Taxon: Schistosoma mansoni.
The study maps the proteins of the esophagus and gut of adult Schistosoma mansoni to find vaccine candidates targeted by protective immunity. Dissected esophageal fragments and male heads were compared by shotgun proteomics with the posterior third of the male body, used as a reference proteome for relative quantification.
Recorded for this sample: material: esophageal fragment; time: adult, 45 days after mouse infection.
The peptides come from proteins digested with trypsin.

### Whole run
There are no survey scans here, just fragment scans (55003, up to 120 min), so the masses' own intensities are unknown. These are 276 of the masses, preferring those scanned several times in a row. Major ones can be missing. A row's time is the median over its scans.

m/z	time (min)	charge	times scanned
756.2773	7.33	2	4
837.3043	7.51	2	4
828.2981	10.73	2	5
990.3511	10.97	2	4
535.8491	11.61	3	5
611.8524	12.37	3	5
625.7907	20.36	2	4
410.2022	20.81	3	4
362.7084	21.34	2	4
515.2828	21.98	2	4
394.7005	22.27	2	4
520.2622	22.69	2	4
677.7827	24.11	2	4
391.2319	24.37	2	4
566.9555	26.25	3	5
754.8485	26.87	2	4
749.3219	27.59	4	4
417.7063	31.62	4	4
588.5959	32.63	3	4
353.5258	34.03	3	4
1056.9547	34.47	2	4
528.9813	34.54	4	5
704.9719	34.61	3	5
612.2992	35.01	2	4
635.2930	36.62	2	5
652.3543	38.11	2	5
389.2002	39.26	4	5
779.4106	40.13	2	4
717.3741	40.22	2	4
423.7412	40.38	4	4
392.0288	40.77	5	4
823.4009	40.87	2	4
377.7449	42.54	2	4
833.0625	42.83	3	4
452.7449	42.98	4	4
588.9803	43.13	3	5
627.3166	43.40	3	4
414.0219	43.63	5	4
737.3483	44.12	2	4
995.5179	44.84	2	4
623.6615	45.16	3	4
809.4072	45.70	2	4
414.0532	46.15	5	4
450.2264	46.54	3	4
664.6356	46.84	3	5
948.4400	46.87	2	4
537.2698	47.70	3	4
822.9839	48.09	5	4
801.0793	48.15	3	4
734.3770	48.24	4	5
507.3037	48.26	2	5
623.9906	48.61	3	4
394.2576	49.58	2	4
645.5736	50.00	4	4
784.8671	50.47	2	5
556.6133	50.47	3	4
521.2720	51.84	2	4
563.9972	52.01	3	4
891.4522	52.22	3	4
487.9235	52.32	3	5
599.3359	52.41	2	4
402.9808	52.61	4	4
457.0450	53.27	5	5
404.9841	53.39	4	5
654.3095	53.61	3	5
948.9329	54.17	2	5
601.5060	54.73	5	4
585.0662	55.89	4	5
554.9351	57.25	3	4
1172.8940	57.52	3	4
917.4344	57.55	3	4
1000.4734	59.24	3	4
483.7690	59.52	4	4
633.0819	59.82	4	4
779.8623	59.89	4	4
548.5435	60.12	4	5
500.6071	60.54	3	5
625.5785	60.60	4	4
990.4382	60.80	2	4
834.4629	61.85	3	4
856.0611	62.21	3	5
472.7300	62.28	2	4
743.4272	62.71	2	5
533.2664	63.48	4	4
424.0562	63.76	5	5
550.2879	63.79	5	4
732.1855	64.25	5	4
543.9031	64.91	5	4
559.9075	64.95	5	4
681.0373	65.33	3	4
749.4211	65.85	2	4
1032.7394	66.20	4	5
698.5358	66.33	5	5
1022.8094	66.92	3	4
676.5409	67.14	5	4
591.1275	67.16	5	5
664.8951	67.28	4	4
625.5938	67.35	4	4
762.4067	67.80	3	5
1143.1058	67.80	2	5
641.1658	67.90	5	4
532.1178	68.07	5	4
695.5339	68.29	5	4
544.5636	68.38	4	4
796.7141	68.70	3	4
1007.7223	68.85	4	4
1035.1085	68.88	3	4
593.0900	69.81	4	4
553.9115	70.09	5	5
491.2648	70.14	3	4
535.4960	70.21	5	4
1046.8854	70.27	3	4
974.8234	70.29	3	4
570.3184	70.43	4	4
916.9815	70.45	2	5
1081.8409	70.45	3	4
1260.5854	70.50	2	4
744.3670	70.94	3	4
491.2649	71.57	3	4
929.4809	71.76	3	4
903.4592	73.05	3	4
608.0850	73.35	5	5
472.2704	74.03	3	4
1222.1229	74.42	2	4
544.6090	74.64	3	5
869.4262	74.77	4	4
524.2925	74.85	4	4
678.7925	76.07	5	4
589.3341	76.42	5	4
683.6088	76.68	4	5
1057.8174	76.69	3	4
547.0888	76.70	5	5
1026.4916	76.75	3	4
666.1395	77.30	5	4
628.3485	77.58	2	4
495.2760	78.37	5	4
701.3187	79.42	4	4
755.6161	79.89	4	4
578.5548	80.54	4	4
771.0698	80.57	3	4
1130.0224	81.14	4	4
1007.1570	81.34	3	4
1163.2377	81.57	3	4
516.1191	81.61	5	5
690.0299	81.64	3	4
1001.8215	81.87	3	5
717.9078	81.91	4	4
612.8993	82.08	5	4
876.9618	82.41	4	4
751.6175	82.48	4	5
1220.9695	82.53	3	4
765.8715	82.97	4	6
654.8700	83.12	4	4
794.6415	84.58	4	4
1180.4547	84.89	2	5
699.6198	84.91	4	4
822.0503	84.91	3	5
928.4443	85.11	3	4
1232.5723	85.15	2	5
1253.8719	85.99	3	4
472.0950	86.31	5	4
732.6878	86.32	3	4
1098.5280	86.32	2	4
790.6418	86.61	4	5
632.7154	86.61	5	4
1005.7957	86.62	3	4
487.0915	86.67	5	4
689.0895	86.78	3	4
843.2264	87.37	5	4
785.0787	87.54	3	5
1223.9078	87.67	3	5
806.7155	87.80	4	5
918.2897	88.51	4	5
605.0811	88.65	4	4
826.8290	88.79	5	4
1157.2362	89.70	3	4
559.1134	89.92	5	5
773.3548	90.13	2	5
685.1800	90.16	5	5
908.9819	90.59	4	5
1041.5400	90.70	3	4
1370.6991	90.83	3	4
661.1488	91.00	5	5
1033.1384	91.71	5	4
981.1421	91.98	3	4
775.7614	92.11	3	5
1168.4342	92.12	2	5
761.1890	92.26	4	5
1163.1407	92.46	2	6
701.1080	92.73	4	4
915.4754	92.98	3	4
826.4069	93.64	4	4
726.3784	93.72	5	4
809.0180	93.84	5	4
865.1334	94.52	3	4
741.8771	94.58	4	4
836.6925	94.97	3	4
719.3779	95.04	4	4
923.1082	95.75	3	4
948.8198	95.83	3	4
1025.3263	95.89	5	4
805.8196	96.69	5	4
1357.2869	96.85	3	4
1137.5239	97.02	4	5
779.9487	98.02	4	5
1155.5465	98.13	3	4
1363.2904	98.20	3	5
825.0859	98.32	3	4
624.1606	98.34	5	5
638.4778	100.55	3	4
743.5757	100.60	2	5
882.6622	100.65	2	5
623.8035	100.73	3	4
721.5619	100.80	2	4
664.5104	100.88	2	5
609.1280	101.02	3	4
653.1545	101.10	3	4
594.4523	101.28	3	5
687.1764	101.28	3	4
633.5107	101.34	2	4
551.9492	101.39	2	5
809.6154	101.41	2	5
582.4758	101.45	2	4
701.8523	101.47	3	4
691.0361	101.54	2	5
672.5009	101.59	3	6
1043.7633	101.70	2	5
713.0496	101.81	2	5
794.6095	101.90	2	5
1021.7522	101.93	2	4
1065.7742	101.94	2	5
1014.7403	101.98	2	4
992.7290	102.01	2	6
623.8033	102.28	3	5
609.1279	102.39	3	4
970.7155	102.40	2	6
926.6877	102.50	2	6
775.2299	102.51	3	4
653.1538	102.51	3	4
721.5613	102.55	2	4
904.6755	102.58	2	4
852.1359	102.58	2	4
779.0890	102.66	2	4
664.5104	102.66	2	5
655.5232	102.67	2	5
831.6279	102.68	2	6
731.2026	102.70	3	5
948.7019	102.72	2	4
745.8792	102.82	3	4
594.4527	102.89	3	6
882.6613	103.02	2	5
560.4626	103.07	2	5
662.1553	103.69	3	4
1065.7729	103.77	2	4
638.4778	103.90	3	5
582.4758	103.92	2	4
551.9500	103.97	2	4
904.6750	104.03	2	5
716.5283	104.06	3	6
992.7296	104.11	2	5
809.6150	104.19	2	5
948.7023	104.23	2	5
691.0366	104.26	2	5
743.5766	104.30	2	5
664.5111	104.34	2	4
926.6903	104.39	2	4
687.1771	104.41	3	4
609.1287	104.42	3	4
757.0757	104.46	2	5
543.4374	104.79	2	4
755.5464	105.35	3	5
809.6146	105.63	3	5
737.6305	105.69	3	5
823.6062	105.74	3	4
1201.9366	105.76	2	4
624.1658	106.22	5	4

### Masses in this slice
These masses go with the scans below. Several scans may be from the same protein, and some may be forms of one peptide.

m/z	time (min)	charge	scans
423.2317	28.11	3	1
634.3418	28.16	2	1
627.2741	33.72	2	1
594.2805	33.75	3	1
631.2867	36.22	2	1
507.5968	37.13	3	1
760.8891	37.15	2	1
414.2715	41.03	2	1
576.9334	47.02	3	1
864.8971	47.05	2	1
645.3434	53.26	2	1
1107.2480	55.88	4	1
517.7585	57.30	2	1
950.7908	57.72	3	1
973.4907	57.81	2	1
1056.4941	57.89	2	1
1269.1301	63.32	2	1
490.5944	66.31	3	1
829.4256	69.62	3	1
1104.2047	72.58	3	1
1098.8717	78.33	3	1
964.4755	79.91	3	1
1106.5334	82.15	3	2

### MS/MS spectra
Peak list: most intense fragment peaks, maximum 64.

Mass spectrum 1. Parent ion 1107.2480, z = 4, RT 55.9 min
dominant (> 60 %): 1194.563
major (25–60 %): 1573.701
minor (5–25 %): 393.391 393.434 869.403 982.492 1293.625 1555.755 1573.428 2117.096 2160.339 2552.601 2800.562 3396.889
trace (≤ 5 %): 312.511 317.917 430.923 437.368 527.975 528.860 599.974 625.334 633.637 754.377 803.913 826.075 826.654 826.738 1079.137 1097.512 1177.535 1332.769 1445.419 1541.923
Sequence: ILTSTENNNNNFHTNTNSNLSNGMEANGEVPDLDESLYSR [0.60]; alternatively another sequence or form [0.40]
Identified fragments: 625.334: y5, 754.377: y6, 869.403: y7, 982.492: y8, 1097.512: y9, 1194.563: y10, 1293.625: y11, 1177.535: y10-NH3

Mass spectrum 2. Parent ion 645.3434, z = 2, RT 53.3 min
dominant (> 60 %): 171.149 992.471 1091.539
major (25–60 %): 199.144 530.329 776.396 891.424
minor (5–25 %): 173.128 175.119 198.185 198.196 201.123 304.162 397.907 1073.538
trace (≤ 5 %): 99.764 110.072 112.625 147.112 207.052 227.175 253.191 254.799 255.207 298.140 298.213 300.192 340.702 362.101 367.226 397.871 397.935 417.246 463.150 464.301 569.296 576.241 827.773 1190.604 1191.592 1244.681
Sequence: VVVTDMDLIER [0.99]
Identified fragments: 175.119: y1, 304.162: y2, 417.246: y3, 530.329: y4, 776.396: y6, 891.424: y7, 992.471: y8, 1091.539: y9, 1190.604: y10, 199.144: b2, 298.213: b3, 1073.538: y9-H2O, 171.149: a2, 173.128: int. VT-CO, 201.123: int. VT, 227.175: int. LI, 300.192: int. VVT, 362.101: int. DMD, 463.150: int. TDMD

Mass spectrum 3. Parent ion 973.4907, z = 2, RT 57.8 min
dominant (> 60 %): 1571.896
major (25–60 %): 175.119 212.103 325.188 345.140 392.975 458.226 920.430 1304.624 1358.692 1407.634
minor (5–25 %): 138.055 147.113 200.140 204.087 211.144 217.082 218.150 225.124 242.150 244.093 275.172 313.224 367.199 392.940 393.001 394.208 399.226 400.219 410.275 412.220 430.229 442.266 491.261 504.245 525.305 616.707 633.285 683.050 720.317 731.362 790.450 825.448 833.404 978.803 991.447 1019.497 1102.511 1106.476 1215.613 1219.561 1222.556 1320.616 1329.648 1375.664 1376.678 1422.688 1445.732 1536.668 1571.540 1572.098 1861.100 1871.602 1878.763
Sequence: TDQLIAGDIVSISENDQK [0.99]
Identified fragments: 147.113: y1, 275.172: y2, 504.245: y4, 633.285: y5, 720.317: y6, 833.404: y7, 920.430: y8, 1019.497: y9, 1304.624: y12, 1375.664: y13, 217.082: b2, 345.140: b3, 458.226: b4, 430.229: a4, 242.150: int. IAG, 244.093: int. AGD, 1376.678: y13 M+1

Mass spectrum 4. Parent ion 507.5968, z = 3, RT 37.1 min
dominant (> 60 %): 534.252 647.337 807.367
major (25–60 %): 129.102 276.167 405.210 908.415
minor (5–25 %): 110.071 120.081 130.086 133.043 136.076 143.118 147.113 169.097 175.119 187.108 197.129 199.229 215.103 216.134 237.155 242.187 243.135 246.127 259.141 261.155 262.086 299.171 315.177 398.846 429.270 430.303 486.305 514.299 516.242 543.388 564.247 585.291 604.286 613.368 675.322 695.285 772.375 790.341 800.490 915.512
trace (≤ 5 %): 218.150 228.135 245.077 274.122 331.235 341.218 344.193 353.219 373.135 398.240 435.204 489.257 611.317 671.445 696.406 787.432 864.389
Sequence: SKQGLVTC[Carbamidomethyl]LEETR [0.98]
Identified fragments: 175.119: y1, 276.167: y2, 405.210: y3, 534.252: y4, 647.337: y5, 807.367: y6, 908.415: y7, 216.134: b2, 344.193: b3, 514.299: b5, 613.368: b6, 259.141: y2-NH3, 516.242: y4-H2O, 790.341: y6-NH3, 696.406: b7-H2O, 486.305: a5, 243.135: int. LE, 246.127: int. C[Carbamidomethyl]L-CO, 262.086: int. TC[Carbamidomethyl], 274.122: int. C[Carbamidomethyl]L, 299.171: int. QGL, 398.240: int. QGLV, 133.043: imm(C(cam))
Further peaks fit a co-eluting peptide: VDEQIVLAK (2+, m/z 507.80): 147.113: y1, 215.103: b2, 218.150: y2, 331.235: y3, 430.303: y4, 543.388: y5, 585.291: b5, 671.445: y6, 800.490: y7, 915.512: y8

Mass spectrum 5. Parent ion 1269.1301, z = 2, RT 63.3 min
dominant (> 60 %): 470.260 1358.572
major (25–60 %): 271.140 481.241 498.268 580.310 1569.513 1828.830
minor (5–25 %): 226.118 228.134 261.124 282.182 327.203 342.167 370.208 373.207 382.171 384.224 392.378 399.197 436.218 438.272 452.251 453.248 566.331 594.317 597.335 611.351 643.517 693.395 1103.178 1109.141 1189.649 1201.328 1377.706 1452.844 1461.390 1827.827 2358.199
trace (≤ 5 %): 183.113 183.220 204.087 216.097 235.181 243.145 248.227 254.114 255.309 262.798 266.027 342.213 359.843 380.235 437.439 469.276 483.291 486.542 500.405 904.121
Sequence: GNVQVVIPYLTESYSSSQDPPEK [0.85]; alternatively another sequence or form [0.15]
Identified fragments: 373.207: y3, 470.260: y4, 1827.827: y16, 271.140: b3, 399.197: b4, 498.268: b5, 597.335: b6, 452.251: y4-H2O, 254.114: b3-NH3, 382.171: b4-NH3, 481.241: b5-NH3, 580.310: b6-NH3, 693.395: b7-NH3, 243.145: a3, 216.097: int. SQ, 228.134: int. VQ, 261.124: int. PY, 327.203: int. VQV, 1828.830: y16 M+1

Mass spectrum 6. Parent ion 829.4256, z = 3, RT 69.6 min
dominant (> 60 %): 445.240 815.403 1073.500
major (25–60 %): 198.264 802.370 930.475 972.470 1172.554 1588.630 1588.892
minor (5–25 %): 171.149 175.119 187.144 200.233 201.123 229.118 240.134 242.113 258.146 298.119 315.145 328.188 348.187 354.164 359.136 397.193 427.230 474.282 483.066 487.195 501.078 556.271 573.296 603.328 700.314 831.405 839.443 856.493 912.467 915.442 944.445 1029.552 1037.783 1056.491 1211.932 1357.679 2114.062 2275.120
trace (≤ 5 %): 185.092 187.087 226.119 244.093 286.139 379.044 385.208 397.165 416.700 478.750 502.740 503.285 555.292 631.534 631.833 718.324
Sequence: TGTLTEDIVVVEGVTGLNDQPSNK [0.90]
Identified fragments: 348.187: y3, 445.240: y4, 573.296: y5, 802.370: y7, 915.442: y8, 972.470: y9, 2114.062: y20, 718.324: b7, 831.405: b8, 930.475: b9, 1029.552: b10, 427.230: y4-H2O, 555.292: y5-H2O, 556.271: y5-NH3, 1056.491: y10-NH3, 242.113: b3-H2O, 700.314: b7-H2O, 912.467: b9-H2O, 240.134: int. GVT-H2O, 258.146: int. GVT, 286.139: int. VEG, 328.188: int. DIV, 385.208: int. VVEG

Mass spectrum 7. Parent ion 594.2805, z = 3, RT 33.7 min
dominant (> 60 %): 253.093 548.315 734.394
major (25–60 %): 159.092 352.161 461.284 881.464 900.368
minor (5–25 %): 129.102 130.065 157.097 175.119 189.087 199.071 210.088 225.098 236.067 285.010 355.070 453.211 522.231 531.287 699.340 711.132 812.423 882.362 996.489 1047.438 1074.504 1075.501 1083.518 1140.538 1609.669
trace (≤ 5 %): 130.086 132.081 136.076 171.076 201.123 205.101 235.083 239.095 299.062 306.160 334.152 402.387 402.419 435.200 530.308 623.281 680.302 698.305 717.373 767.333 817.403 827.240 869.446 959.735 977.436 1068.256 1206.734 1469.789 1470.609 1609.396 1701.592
Sequence: DHVTSTGSDFWSGTKR [0.99]
Identified fragments: 175.119: y1, 461.284: y4, 548.315: y5, 734.394: y6, 881.464: y7, 996.489: y8, 1083.518: y9, 1140.538: y10, 253.093: b2, 352.161: b3, 453.211: b4, 698.305: b7, 900.368: b9, 1047.438: b10, 530.308: y5-H2O, 531.287: y5-NH3, 717.373: y6-NH3, 235.083: b2-H2O, 334.152: b3-H2O, 435.200: b4-H2O, 522.231: b5-H2O, 623.281: b6-H2O, 680.302: b7-H2O, 767.333: b8-H2O, 882.362: b9-H2O, 225.098: a2, 171.076: int. TS-H2O, 189.087: int. TS, 201.123: int. VT, 159.092: imm(W)

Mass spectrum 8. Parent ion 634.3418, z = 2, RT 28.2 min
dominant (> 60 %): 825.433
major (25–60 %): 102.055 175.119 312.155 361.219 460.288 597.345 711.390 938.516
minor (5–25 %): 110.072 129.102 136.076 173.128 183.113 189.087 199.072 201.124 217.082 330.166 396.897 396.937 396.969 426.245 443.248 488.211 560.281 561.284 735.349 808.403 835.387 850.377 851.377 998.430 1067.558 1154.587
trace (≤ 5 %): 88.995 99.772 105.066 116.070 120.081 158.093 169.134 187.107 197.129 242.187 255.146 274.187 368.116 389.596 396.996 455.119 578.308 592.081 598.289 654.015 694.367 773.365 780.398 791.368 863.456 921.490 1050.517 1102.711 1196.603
Sequence: LSELNNHVSVR [0.99]
Identified fragments: 175.119: y1, 274.187: y2, 361.219: y3, 460.288: y4, 597.345: y5, 711.390: y6, 825.433: y7, 938.516: y8, 1067.558: y9, 1154.587: y10, 201.124: b2, 330.166: b3, 443.248: b4, 158.093: y1-NH3, 694.367: y6-NH3, 921.490: y8-NH3, 183.113: b2-H2O, 312.155: b3-H2O, 791.368: b7-NH3, 173.128: a2, 187.107: int. VS, 189.087: int. SE-CO, 199.072: int. SE-H2O, 217.082: int. SE, 102.055: imm(E), 110.072: imm(H)

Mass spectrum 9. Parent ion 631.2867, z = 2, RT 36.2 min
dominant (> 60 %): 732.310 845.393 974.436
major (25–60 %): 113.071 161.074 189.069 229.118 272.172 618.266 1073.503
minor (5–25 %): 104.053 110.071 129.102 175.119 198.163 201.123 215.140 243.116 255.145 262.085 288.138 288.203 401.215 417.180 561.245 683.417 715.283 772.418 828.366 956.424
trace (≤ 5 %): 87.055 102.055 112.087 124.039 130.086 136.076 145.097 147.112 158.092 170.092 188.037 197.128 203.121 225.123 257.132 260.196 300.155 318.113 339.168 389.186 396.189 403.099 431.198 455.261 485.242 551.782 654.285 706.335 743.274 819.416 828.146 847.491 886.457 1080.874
Sequence: GMVELNGC[Carbamidomethyl]EPR [0.99]
Identified fragments: 175.119: y1, 272.172: y2, 401.215: y3, 561.245: y4, 618.266: y5, 732.310: y6, 845.393: y7, 974.436: y8, 1073.503: y9, 189.069: b2, 288.138: b3, 417.180: b4, 158.092: y1-NH3, 255.145: y2-NH3, 715.283: y6-NH3, 828.366: y7-NH3, 956.424: y8-H2O, 161.074: a2, 389.186: a4, 201.123: int. VE-CO, 229.118: int. VE, 87.055: imm(N), 102.055: imm(E), 104.053: imm(M), 112.087: imm(R-NH3)

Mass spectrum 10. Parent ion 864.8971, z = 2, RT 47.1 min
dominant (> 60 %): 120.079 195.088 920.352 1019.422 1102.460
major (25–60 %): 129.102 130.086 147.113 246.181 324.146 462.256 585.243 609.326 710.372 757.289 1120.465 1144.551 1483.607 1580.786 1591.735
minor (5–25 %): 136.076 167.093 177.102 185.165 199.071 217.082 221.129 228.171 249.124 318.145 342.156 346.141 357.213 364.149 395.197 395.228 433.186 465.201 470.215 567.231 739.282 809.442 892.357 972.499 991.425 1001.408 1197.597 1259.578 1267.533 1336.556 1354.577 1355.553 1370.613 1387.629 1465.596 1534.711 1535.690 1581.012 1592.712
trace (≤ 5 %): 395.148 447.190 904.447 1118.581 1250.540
Sequence: HGFQDGDYVTFSEVK [0.99]
Identified fragments: 147.113: y1, 246.181: y2, 462.256: y4, 609.326: y5, 710.372: y6, 809.442: y7, 972.499: y8, 1144.551: y10, 1259.578: y11, 1387.629: y12, 1534.711: y13, 1591.735: y14, 195.088: b2, 342.156: b3, 470.215: b4, 585.243: b5, 757.289: b7, 920.352: b8, 1019.422: b9, 1120.465: b10, 1267.533: b11, 1354.577: b12, 1483.607: b13, 129.102: y1-H2O, 130.086: y1-NH3, 228.171: y2-H2O, 357.213: y3-H2O, 1370.613: y12-NH3, 324.146: b3-H2O, 567.231: b5-H2O, 739.282: b7-H2O, 1001.408: b9-H2O, 1102.460: b10-H2O, 1336.556: b12-H2O, 1465.596: b13-H2O, 167.093: a2, 892.357: a8, 991.425: a9, 199.071: int. SE-H2O, 217.082: int. SE, 221.129: int. TF-CO, 249.124: int. TF, 346.141: int. FSE-H2O, 364.149: int. FSE, 465.201: int. TFSE, 120.079: imm(F), 136.076: imm(Y)

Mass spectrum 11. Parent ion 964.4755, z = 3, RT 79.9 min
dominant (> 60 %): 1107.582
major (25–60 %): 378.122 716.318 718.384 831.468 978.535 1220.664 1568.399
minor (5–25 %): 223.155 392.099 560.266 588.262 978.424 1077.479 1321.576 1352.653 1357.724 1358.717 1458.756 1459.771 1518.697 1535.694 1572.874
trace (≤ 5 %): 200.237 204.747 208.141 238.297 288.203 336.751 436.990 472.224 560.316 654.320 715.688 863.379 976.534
Sequence: C[Pyro-carbamidomethyl]PHPLQFDVQDLTHLEFISAASNLR [0.70]; alternatively another sequence or form [0.30]
Identified fragments: 288.203: y2, 560.316: y5, 718.384: y7, 831.468: y8, 978.535: y9, 1107.582: y10, 1220.664: y11, 1357.724: y12, 1458.756: y13, 378.122: b3, 588.262: b5, 716.318: b6, 863.379: b7, 978.424: b8, 1077.479: b9, 560.266: a5

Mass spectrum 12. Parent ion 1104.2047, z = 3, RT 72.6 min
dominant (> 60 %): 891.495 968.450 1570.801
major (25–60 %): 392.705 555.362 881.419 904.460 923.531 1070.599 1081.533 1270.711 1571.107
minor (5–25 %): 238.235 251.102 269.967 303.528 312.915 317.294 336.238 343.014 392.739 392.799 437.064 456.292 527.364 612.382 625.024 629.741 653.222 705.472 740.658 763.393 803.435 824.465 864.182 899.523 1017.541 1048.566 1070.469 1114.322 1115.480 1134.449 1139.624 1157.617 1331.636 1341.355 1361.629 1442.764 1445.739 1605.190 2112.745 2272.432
Sequence: RVTVVGPDVFSIGDTSDFSSYISGGM[Oxidation]C[Carbamidomethyl]TLVK [0.90]
Identified fragments: 881.419: y8, 968.450: y9, 1081.533: y10, 1331.636: y12, 456.292: b4, 555.362: b5, 612.382: b6, 824.465: b8, 923.531: b9, 1070.599: b10, 1157.617: b11, 1270.711: b12, 1442.764: b14, 904.460: y9-CH4SO, 1017.541: y10-CH4SO, 1139.624: b11-H2O, 763.393: b15-H2O^2, 527.364: a5

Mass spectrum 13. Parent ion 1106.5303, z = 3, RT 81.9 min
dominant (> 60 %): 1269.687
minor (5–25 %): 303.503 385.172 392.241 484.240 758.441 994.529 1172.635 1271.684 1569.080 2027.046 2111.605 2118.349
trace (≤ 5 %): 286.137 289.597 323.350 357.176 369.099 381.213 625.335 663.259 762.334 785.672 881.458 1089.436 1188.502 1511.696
Sequence: VFC[Carbamidomethyl]DFGTDFVVYDPTGEVPPSVMIQQIEK [0.60]; alternatively another sequence or form [0.40]
Identified fragments: 758.441: y6, 1172.635: y10, 1269.687: y11, 1089.436: b9, 1188.502: b10, 286.137: int. GEV, 381.213: int. VPPS, 385.172: int. PTGE, 484.240: int. PTGEV, 625.335: int. PPSVMI

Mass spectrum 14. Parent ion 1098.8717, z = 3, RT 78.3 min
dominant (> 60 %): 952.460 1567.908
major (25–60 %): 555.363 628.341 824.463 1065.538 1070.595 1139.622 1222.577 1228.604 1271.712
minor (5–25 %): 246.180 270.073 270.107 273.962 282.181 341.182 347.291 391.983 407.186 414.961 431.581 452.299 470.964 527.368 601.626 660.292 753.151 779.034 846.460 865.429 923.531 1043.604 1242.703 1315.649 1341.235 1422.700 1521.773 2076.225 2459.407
Against scan 12, the neutral mass is about 16.00 Da lighter. Recurring here: scan 12's b5, b8, b9 and b10. Shifted by that mass: scan 12's y8 to 865.429, y9 to 952.460, y10 to 1065.538, y12 to 1315.649.
Sequence: RVTVVGPDVFSIGDTSDFSSYISGGMC[Carbamidomethyl]TLVK [0.90]
Identified fragments: 246.180: y2, 865.429: y8, 952.460: y9, 1065.538: y10, 1228.604: y11, 1315.649: y12, 555.363: b5, 824.463: b8, 923.531: b9, 1070.595: b10, 1139.622: b11-H2O, 527.368: a5, 270.107: int. GPD

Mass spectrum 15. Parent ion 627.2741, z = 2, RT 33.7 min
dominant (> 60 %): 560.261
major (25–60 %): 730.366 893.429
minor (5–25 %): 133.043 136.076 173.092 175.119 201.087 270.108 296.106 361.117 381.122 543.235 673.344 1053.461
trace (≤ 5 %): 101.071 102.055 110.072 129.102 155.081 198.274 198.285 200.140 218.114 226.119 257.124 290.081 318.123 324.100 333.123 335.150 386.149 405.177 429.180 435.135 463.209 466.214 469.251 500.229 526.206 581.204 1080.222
Sequence: AEC[Carbamidomethyl]YGIPQC[Carbamidomethyl]R [0.99]
Identified fragments: 175.119: y1, 335.150: y2, 463.209: y3, 560.261: y4, 673.344: y5, 730.366: y6, 893.429: y7, 1053.461: y8, 201.087: b2, 361.117: b3, 581.204: b5, 318.123: y2-NH3, 543.235: y4-NH3, 173.092: a2, 333.123: a3, 226.119: int. PQ, 290.081: int. EC[Carbamidomethyl], 296.106: int. C[Carbamidomethyl]Y-CO, 324.100: int. C[Carbamidomethyl]Y, 381.122: int. C[Carbamidomethyl]YG, 386.149: int. PQC[Carbamidomethyl], 101.071: imm(Q), 102.055: imm(E), 133.043: imm(C(cam)), 136.076: imm(Y)

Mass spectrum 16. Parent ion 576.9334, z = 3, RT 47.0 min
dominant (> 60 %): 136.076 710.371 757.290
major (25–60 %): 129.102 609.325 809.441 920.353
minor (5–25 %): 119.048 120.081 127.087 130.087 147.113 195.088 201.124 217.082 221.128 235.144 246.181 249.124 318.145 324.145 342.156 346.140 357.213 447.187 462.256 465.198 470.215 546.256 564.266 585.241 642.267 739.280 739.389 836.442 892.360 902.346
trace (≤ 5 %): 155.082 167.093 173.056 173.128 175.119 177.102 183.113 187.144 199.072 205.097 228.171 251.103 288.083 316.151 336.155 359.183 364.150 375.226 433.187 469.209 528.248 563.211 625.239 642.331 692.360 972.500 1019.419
Same neutral mass as scan 10, at another charge and at about the same time. The peaks in common include that scan's b9, y1, y2, y4, y5, y6, y7 and y8.
Sequence: HGFQDGDYVTFSEVK [0.99]
Identified fragments: 147.113: y1, 246.181: y2, 375.226: y3, 462.256: y4, 609.325: y5, 710.371: y6, 809.441: y7, 972.500: y8, 195.088: b2, 342.156: b3, 470.215: b4, 585.241: b5, 642.267: b6, 757.290: b7, 920.353: b8, 1019.419: b9, 129.102: y1-H2O, 130.087: y1-NH3, 228.171: y2-H2O, 357.213: y3-H2O, 692.360: y6-H2O, 564.266: y10-NH3^2, 324.145: b3-H2O, 625.239: b6-NH3, 739.280: b7-H2O, 902.346: b8-H2O, 167.093: a2, 892.360: a8, 173.056: int. DG, 173.128: int. VT-CO, 177.102: int. GF-CO, 183.113: int. VT-H2O, 199.072: int. SE-H2O, 201.124: int. VT, 205.097: int. GF, 217.082: int. SE, 221.128: int. TF-CO, 249.124: int. TF, 288.083: int. DGD, 316.151: int. SEV, 318.145: int. TFS-H2O, 336.155: int. TFS, 346.140: int. FSE-H2O, 364.150: int. FSE, 465.198: int. TFSE, 120.081: imm(F), 136.076: imm(Y)

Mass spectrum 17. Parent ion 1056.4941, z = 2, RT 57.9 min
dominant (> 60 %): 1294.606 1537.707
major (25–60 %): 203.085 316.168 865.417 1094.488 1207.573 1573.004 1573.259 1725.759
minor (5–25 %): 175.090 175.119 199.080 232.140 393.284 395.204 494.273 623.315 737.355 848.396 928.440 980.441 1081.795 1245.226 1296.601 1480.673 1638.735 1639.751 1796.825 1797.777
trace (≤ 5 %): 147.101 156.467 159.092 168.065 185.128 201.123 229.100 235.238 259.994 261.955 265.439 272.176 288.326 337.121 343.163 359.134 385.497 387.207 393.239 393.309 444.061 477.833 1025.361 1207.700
Sequence: AMLASTGWSLNDQNEVYGR [0.99]
Identified fragments: 175.119: y1, 232.140: y2, 395.204: y3, 494.273: y4, 623.315: y5, 737.355: y6, 865.417: y7, 980.441: y8, 1094.488: y9, 1207.573: y10, 1294.606: y11, 1480.673: y12, 1537.707: y13, 1638.735: y14, 1796.825: y16, 203.085: b2, 316.168: b3, 387.207: b4, 848.396: y7-NH3, 175.090: a2, 185.128: int. LA, 201.123: int. SL, 343.163: int. LND, 159.092: imm(W), 1639.751: y14 M+1

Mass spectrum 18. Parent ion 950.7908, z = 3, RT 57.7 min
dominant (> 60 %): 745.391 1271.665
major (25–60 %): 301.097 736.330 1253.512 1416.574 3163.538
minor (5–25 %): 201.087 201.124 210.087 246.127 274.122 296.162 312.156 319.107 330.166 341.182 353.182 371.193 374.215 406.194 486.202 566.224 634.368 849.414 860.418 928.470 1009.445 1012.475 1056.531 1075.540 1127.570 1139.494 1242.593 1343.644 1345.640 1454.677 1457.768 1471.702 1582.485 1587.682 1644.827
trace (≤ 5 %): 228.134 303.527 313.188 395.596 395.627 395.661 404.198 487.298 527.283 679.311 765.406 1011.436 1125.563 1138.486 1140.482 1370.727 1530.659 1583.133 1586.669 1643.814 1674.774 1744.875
Sequence: GTC[Carbamidomethyl]IVDESMLTGESVPVSKDPC[Carbamidomethyl]EVLK [0.90]
Identified fragments: 745.391: y6, 860.418: y7, 1075.540: y9, 1271.665: y11, 1370.727: y12, 1457.768: y13, 1744.875: y16, 319.107: b3, 301.097: b3-H2O, 341.182: int. KDP, 486.202: int. PC[Carbamidomethyl]EV, 527.283: int. PVSKD
Further peaks fit a co-eluting peptide: VTEVQTDAQYMFLAQR (2+, m/z 950.47): 201.124: b2, 330.166: b3, 374.215: y3, 487.298: y4, 634.368: y5, 765.406: y6, 928.470: y7, 1056.531: y8, 1127.570: y9, 1242.593: y10, 1343.644: y11, 1471.702: y12

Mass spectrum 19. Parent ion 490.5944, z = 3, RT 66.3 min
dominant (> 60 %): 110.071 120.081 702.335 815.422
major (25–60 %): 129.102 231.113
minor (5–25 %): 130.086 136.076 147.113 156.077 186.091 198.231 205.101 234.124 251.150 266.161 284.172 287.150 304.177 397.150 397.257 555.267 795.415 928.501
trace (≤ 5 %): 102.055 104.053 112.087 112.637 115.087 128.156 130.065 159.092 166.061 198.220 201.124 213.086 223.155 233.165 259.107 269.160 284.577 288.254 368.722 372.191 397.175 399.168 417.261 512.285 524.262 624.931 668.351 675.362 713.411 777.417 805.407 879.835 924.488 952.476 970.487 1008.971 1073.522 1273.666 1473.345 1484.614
Sequence: [Gln->pyro-Glu]-QFLFRPWDIHK [0.99]
Identified fragments: 147.113: y1, 284.172: y2, 397.257: y3, 512.285: y4, 795.415: y6, 259.107: b2, 372.191: b3, 675.362: b5, 1073.522: b8, 129.102: y1-H2O, 130.086: y1-NH3, 266.161: y2-H2O, 231.113: a2, 223.155: int. IH-CO, 251.150: int. IH, 304.177: int. FR, 399.168: int. PWD, 417.261: int. LFR, 555.267: int. RPWD, 110.071: imm(H), 112.087: imm(R-NH3), 120.081: imm(F), 159.092: imm(W)

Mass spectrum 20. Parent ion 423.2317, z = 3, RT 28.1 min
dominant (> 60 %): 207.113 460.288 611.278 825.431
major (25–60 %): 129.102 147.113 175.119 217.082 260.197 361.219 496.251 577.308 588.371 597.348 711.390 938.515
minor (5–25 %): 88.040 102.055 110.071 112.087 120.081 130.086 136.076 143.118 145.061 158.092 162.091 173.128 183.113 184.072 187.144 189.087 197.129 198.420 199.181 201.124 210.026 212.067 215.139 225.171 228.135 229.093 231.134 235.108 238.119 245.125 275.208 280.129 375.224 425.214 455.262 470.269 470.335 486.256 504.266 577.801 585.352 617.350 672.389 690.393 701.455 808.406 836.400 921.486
Same neutral mass as scan 8, in a different charge state and at about the same time. The peaks in common include scan 8's b2, y1, y3, y4, y5, y6, y7 and y8.
Sequence: LSELNNHVSVR [0.99]
Identified fragments: 175.119: y1, 361.219: y3, 460.288: y4, 597.348: y5, 711.390: y6, 825.431: y7, 938.515: y8, 577.801: y10^2, 201.124: b2, 158.092: y1-NH3, 921.486: y8-NH3, 183.113: b2-H2O, 173.128: a2, 102.055: imm(E), 110.071: imm(H), 112.087: imm(R-NH3)

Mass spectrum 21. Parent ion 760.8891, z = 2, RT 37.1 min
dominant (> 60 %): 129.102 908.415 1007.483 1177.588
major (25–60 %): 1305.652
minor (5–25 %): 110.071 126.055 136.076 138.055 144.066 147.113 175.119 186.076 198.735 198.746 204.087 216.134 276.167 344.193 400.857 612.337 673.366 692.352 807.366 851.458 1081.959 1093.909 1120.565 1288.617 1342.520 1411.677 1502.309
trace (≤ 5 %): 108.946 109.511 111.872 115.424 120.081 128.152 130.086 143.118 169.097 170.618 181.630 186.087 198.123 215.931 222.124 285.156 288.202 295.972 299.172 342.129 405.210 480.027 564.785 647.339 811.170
The same neutral mass as scan 4, at another charge and at about the same time. Recurring here: that scan's b2, b3, y1, y2, y3, y5, y6 and y7.
Sequence: SKQGLVTC[Carbamidomethyl]LEETR [0.99]
Identified fragments: 175.119: y1, 276.167: y2, 405.210: y3, 647.339: y5, 807.366: y6, 908.415: y7, 1007.483: y8, 1120.565: y9, 1177.588: y10, 1305.652: y11, 216.134: b2, 344.193: b3, 1288.617: y11-NH3, 198.123: b2-H2O, 186.087: int. QG, 299.172: int. QGL

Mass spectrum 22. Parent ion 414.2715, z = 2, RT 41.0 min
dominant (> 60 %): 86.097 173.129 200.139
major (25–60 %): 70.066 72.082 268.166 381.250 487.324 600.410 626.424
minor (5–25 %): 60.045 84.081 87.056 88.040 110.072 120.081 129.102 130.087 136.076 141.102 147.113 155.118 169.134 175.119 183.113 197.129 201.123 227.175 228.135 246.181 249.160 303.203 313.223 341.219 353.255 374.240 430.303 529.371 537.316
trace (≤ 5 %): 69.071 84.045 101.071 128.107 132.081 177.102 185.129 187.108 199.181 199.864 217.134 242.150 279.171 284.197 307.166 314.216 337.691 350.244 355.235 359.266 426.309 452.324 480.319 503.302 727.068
Sequence: NIILAGVK [0.99]
Identified fragments: 147.113: y1, 246.181: y2, 303.203: y3, 374.240: y4, 487.324: y5, 600.410: y6, 228.135: b2, 341.219: b3, 129.102: y1-H2O, 130.087: y1-NH3, 87.056: a1, 200.139: a2, 313.223: a3, 242.150: int. LAG, 355.235: int. ILAG, 72.082: imm(V), 84.081: imm(K-NH3), 86.097: imm(L/I)

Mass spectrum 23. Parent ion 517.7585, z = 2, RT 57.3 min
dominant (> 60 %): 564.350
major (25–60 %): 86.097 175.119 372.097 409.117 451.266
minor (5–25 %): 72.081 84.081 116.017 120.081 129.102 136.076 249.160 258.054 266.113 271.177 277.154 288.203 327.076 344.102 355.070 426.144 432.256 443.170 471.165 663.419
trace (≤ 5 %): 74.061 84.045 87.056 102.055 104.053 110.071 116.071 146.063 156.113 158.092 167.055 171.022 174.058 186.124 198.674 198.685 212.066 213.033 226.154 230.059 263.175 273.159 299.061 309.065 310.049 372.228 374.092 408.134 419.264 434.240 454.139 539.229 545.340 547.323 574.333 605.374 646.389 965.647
Sequence: C[Carbamidomethyl]N[Ammonia-loss]NVLYIR [0.50]; alternatively C[Carbamidomethyl]NN[Ammonia-loss]VLYIR [0.25]; alternatively another sequence or form [0.25]
Localization is not certain.
Identified fragments for the first candidate: 175.119: y1, 288.203: y2, 451.266: y3, 564.350: y4, 663.419: y5, 258.054: b2, 372.097: b3, 471.165: b4, 158.092: y1-NH3, 271.177: y2-NH3, 434.240: y3-NH3, 547.323: y4-NH3, 646.389: y5-NH3, 355.070: b3-NH3, 454.139: b4-NH3, 230.059: a2, 344.102: a3, 443.170: a4, 212.066: int. N[Ammonia-loss]N, 249.160: int. LY-CO, 277.154: int. LY, 72.081: imm(V), 86.097: imm(L/I), 87.056: imm(N), 136.076: imm(Y)

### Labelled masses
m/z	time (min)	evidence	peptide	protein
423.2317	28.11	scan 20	LSELNNHVSVR	E1 ubiquitin-activating enzyme (A0A3Q0KRK3)
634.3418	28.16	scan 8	LSELNNHVSVR	E1 ubiquitin-activating enzyme (A0A3Q0KRK3)
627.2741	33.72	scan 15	AEC[Carbamidomethyl]YGIPQC[Carbamidomethyl]R	E1 ubiquitin-activating enzyme (A0A3Q0KRK3)
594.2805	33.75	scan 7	DHVTSTGSDFWSGTKR	E1 ubiquitin-activating enzyme (A0A3Q0KRK3)
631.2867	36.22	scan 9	GMVELNGC[Carbamidomethyl]EPR	E1 ubiquitin-activating enzyme (A0A3Q0KRK3)
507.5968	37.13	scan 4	SKQGLVTC[Carbamidomethyl]LEETR	E1 ubiquitin-activating enzyme (A0A3Q0KRK3)
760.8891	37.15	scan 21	SKQGLVTC[Carbamidomethyl]LEETR	E1 ubiquitin-activating enzyme (A0A3Q0KRK3)
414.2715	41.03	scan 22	NIILAGVK	E1 ubiquitin-activating enzyme (A0A3Q0KRK3)
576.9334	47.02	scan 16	HGFQDGDYVTFSEVK	E1 ubiquitin-activating enzyme (A0A3Q0KRK3)
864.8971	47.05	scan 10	HGFQDGDYVTFSEVK	E1 ubiquitin-activating enzyme (A0A3Q0KRK3)
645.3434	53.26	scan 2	VVVTDMDLIER	E1 ubiquitin-activating enzyme (A0A3Q0KRK3)
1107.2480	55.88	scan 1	ILTSTENNNNNFHTNTNSNLSNGMEANGEVPDLDESLYSR (uncertain)	E1 ubiquitin-activating enzyme (A0A3Q0KRK3), if the peptide is right
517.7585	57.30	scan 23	C[Carbamidomethyl]N[Ammonia-loss]NVLYIR (only a guess)	Sm protein F (G4VBP6), if the peptide is right
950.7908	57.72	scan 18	GTC[Carbamidomethyl]IVDESMLTGESVPVSKDPC[Carbamidomethyl]EVLK	Cation-transporting ATPase (A0A3Q0KRW0)
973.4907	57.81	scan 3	TDQLIAGDIVSISENDQK	Cation-transporting ATPase (A0A3Q0KRW0)
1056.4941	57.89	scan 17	AMLASTGWSLNDQNEVYGR	Cation-transporting ATPase (A0A3Q0KRW0)
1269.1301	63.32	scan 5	GNVQVVIPYLTESYSSSQDPPEK	E1 ubiquitin-activating enzyme (A0A3Q0KRK3)
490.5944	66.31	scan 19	[Gln->pyro-Glu]-QFLFRPWDIHK	E1 ubiquitin-activating enzyme (A0A3Q0KRK3)
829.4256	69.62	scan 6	TGTLTEDIVVVEGVTGLNDQPSNK	Cation-transporting ATPase (A0A3Q0KRW0)
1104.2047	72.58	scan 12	RVTVVGPDVFSIGDTSDFSSYISGGM[Oxidation]C[Carbamidomethyl]TLVK	E1 ubiquitin-activating enzyme (A0A3Q0KRK3)
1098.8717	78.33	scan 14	RVTVVGPDVFSIGDTSDFSSYISGGMC[Carbamidomethyl]TLVK	E1 ubiquitin-activating enzyme (A0A3Q0KRK3)
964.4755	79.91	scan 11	C[Pyro-carbamidomethyl]PHPLQFDVQDLTHLEFISAASNLR (uncertain)	E1 ubiquitin-activating enzyme (A0A3Q0KRK3), if the peptide is right
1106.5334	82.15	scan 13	VFC[Carbamidomethyl]DFGTDFVVYDPTGEVPPSVMIQQIEK (uncertain)	E1 ubiquitin-activating enzyme (A0A3Q0KRK3), if the peptide is right

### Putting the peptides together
- Scans 2, 4, 5, 7, 8, 9, 10, 12, 14, 15, 16, 19, 20, 21 and 22: 11 peptides of E1 ubiquitin-activating enzyme (A0A3Q0KRK3). These scans cover residues 84-91, 129-139, 222-291, 499-509, 515-525, 604-626, 732-747 and 773-782 of its 1057 residues. Scans 1, 11 and 13 may belong here too.
- Scans 3, 6, 17 and 18: 4 peptides of Cation-transporting ATPase (A0A3Q0KRW0). These scans cover residues 265-282, 294-319, 486-509 and 546-564 of its 1169 residues.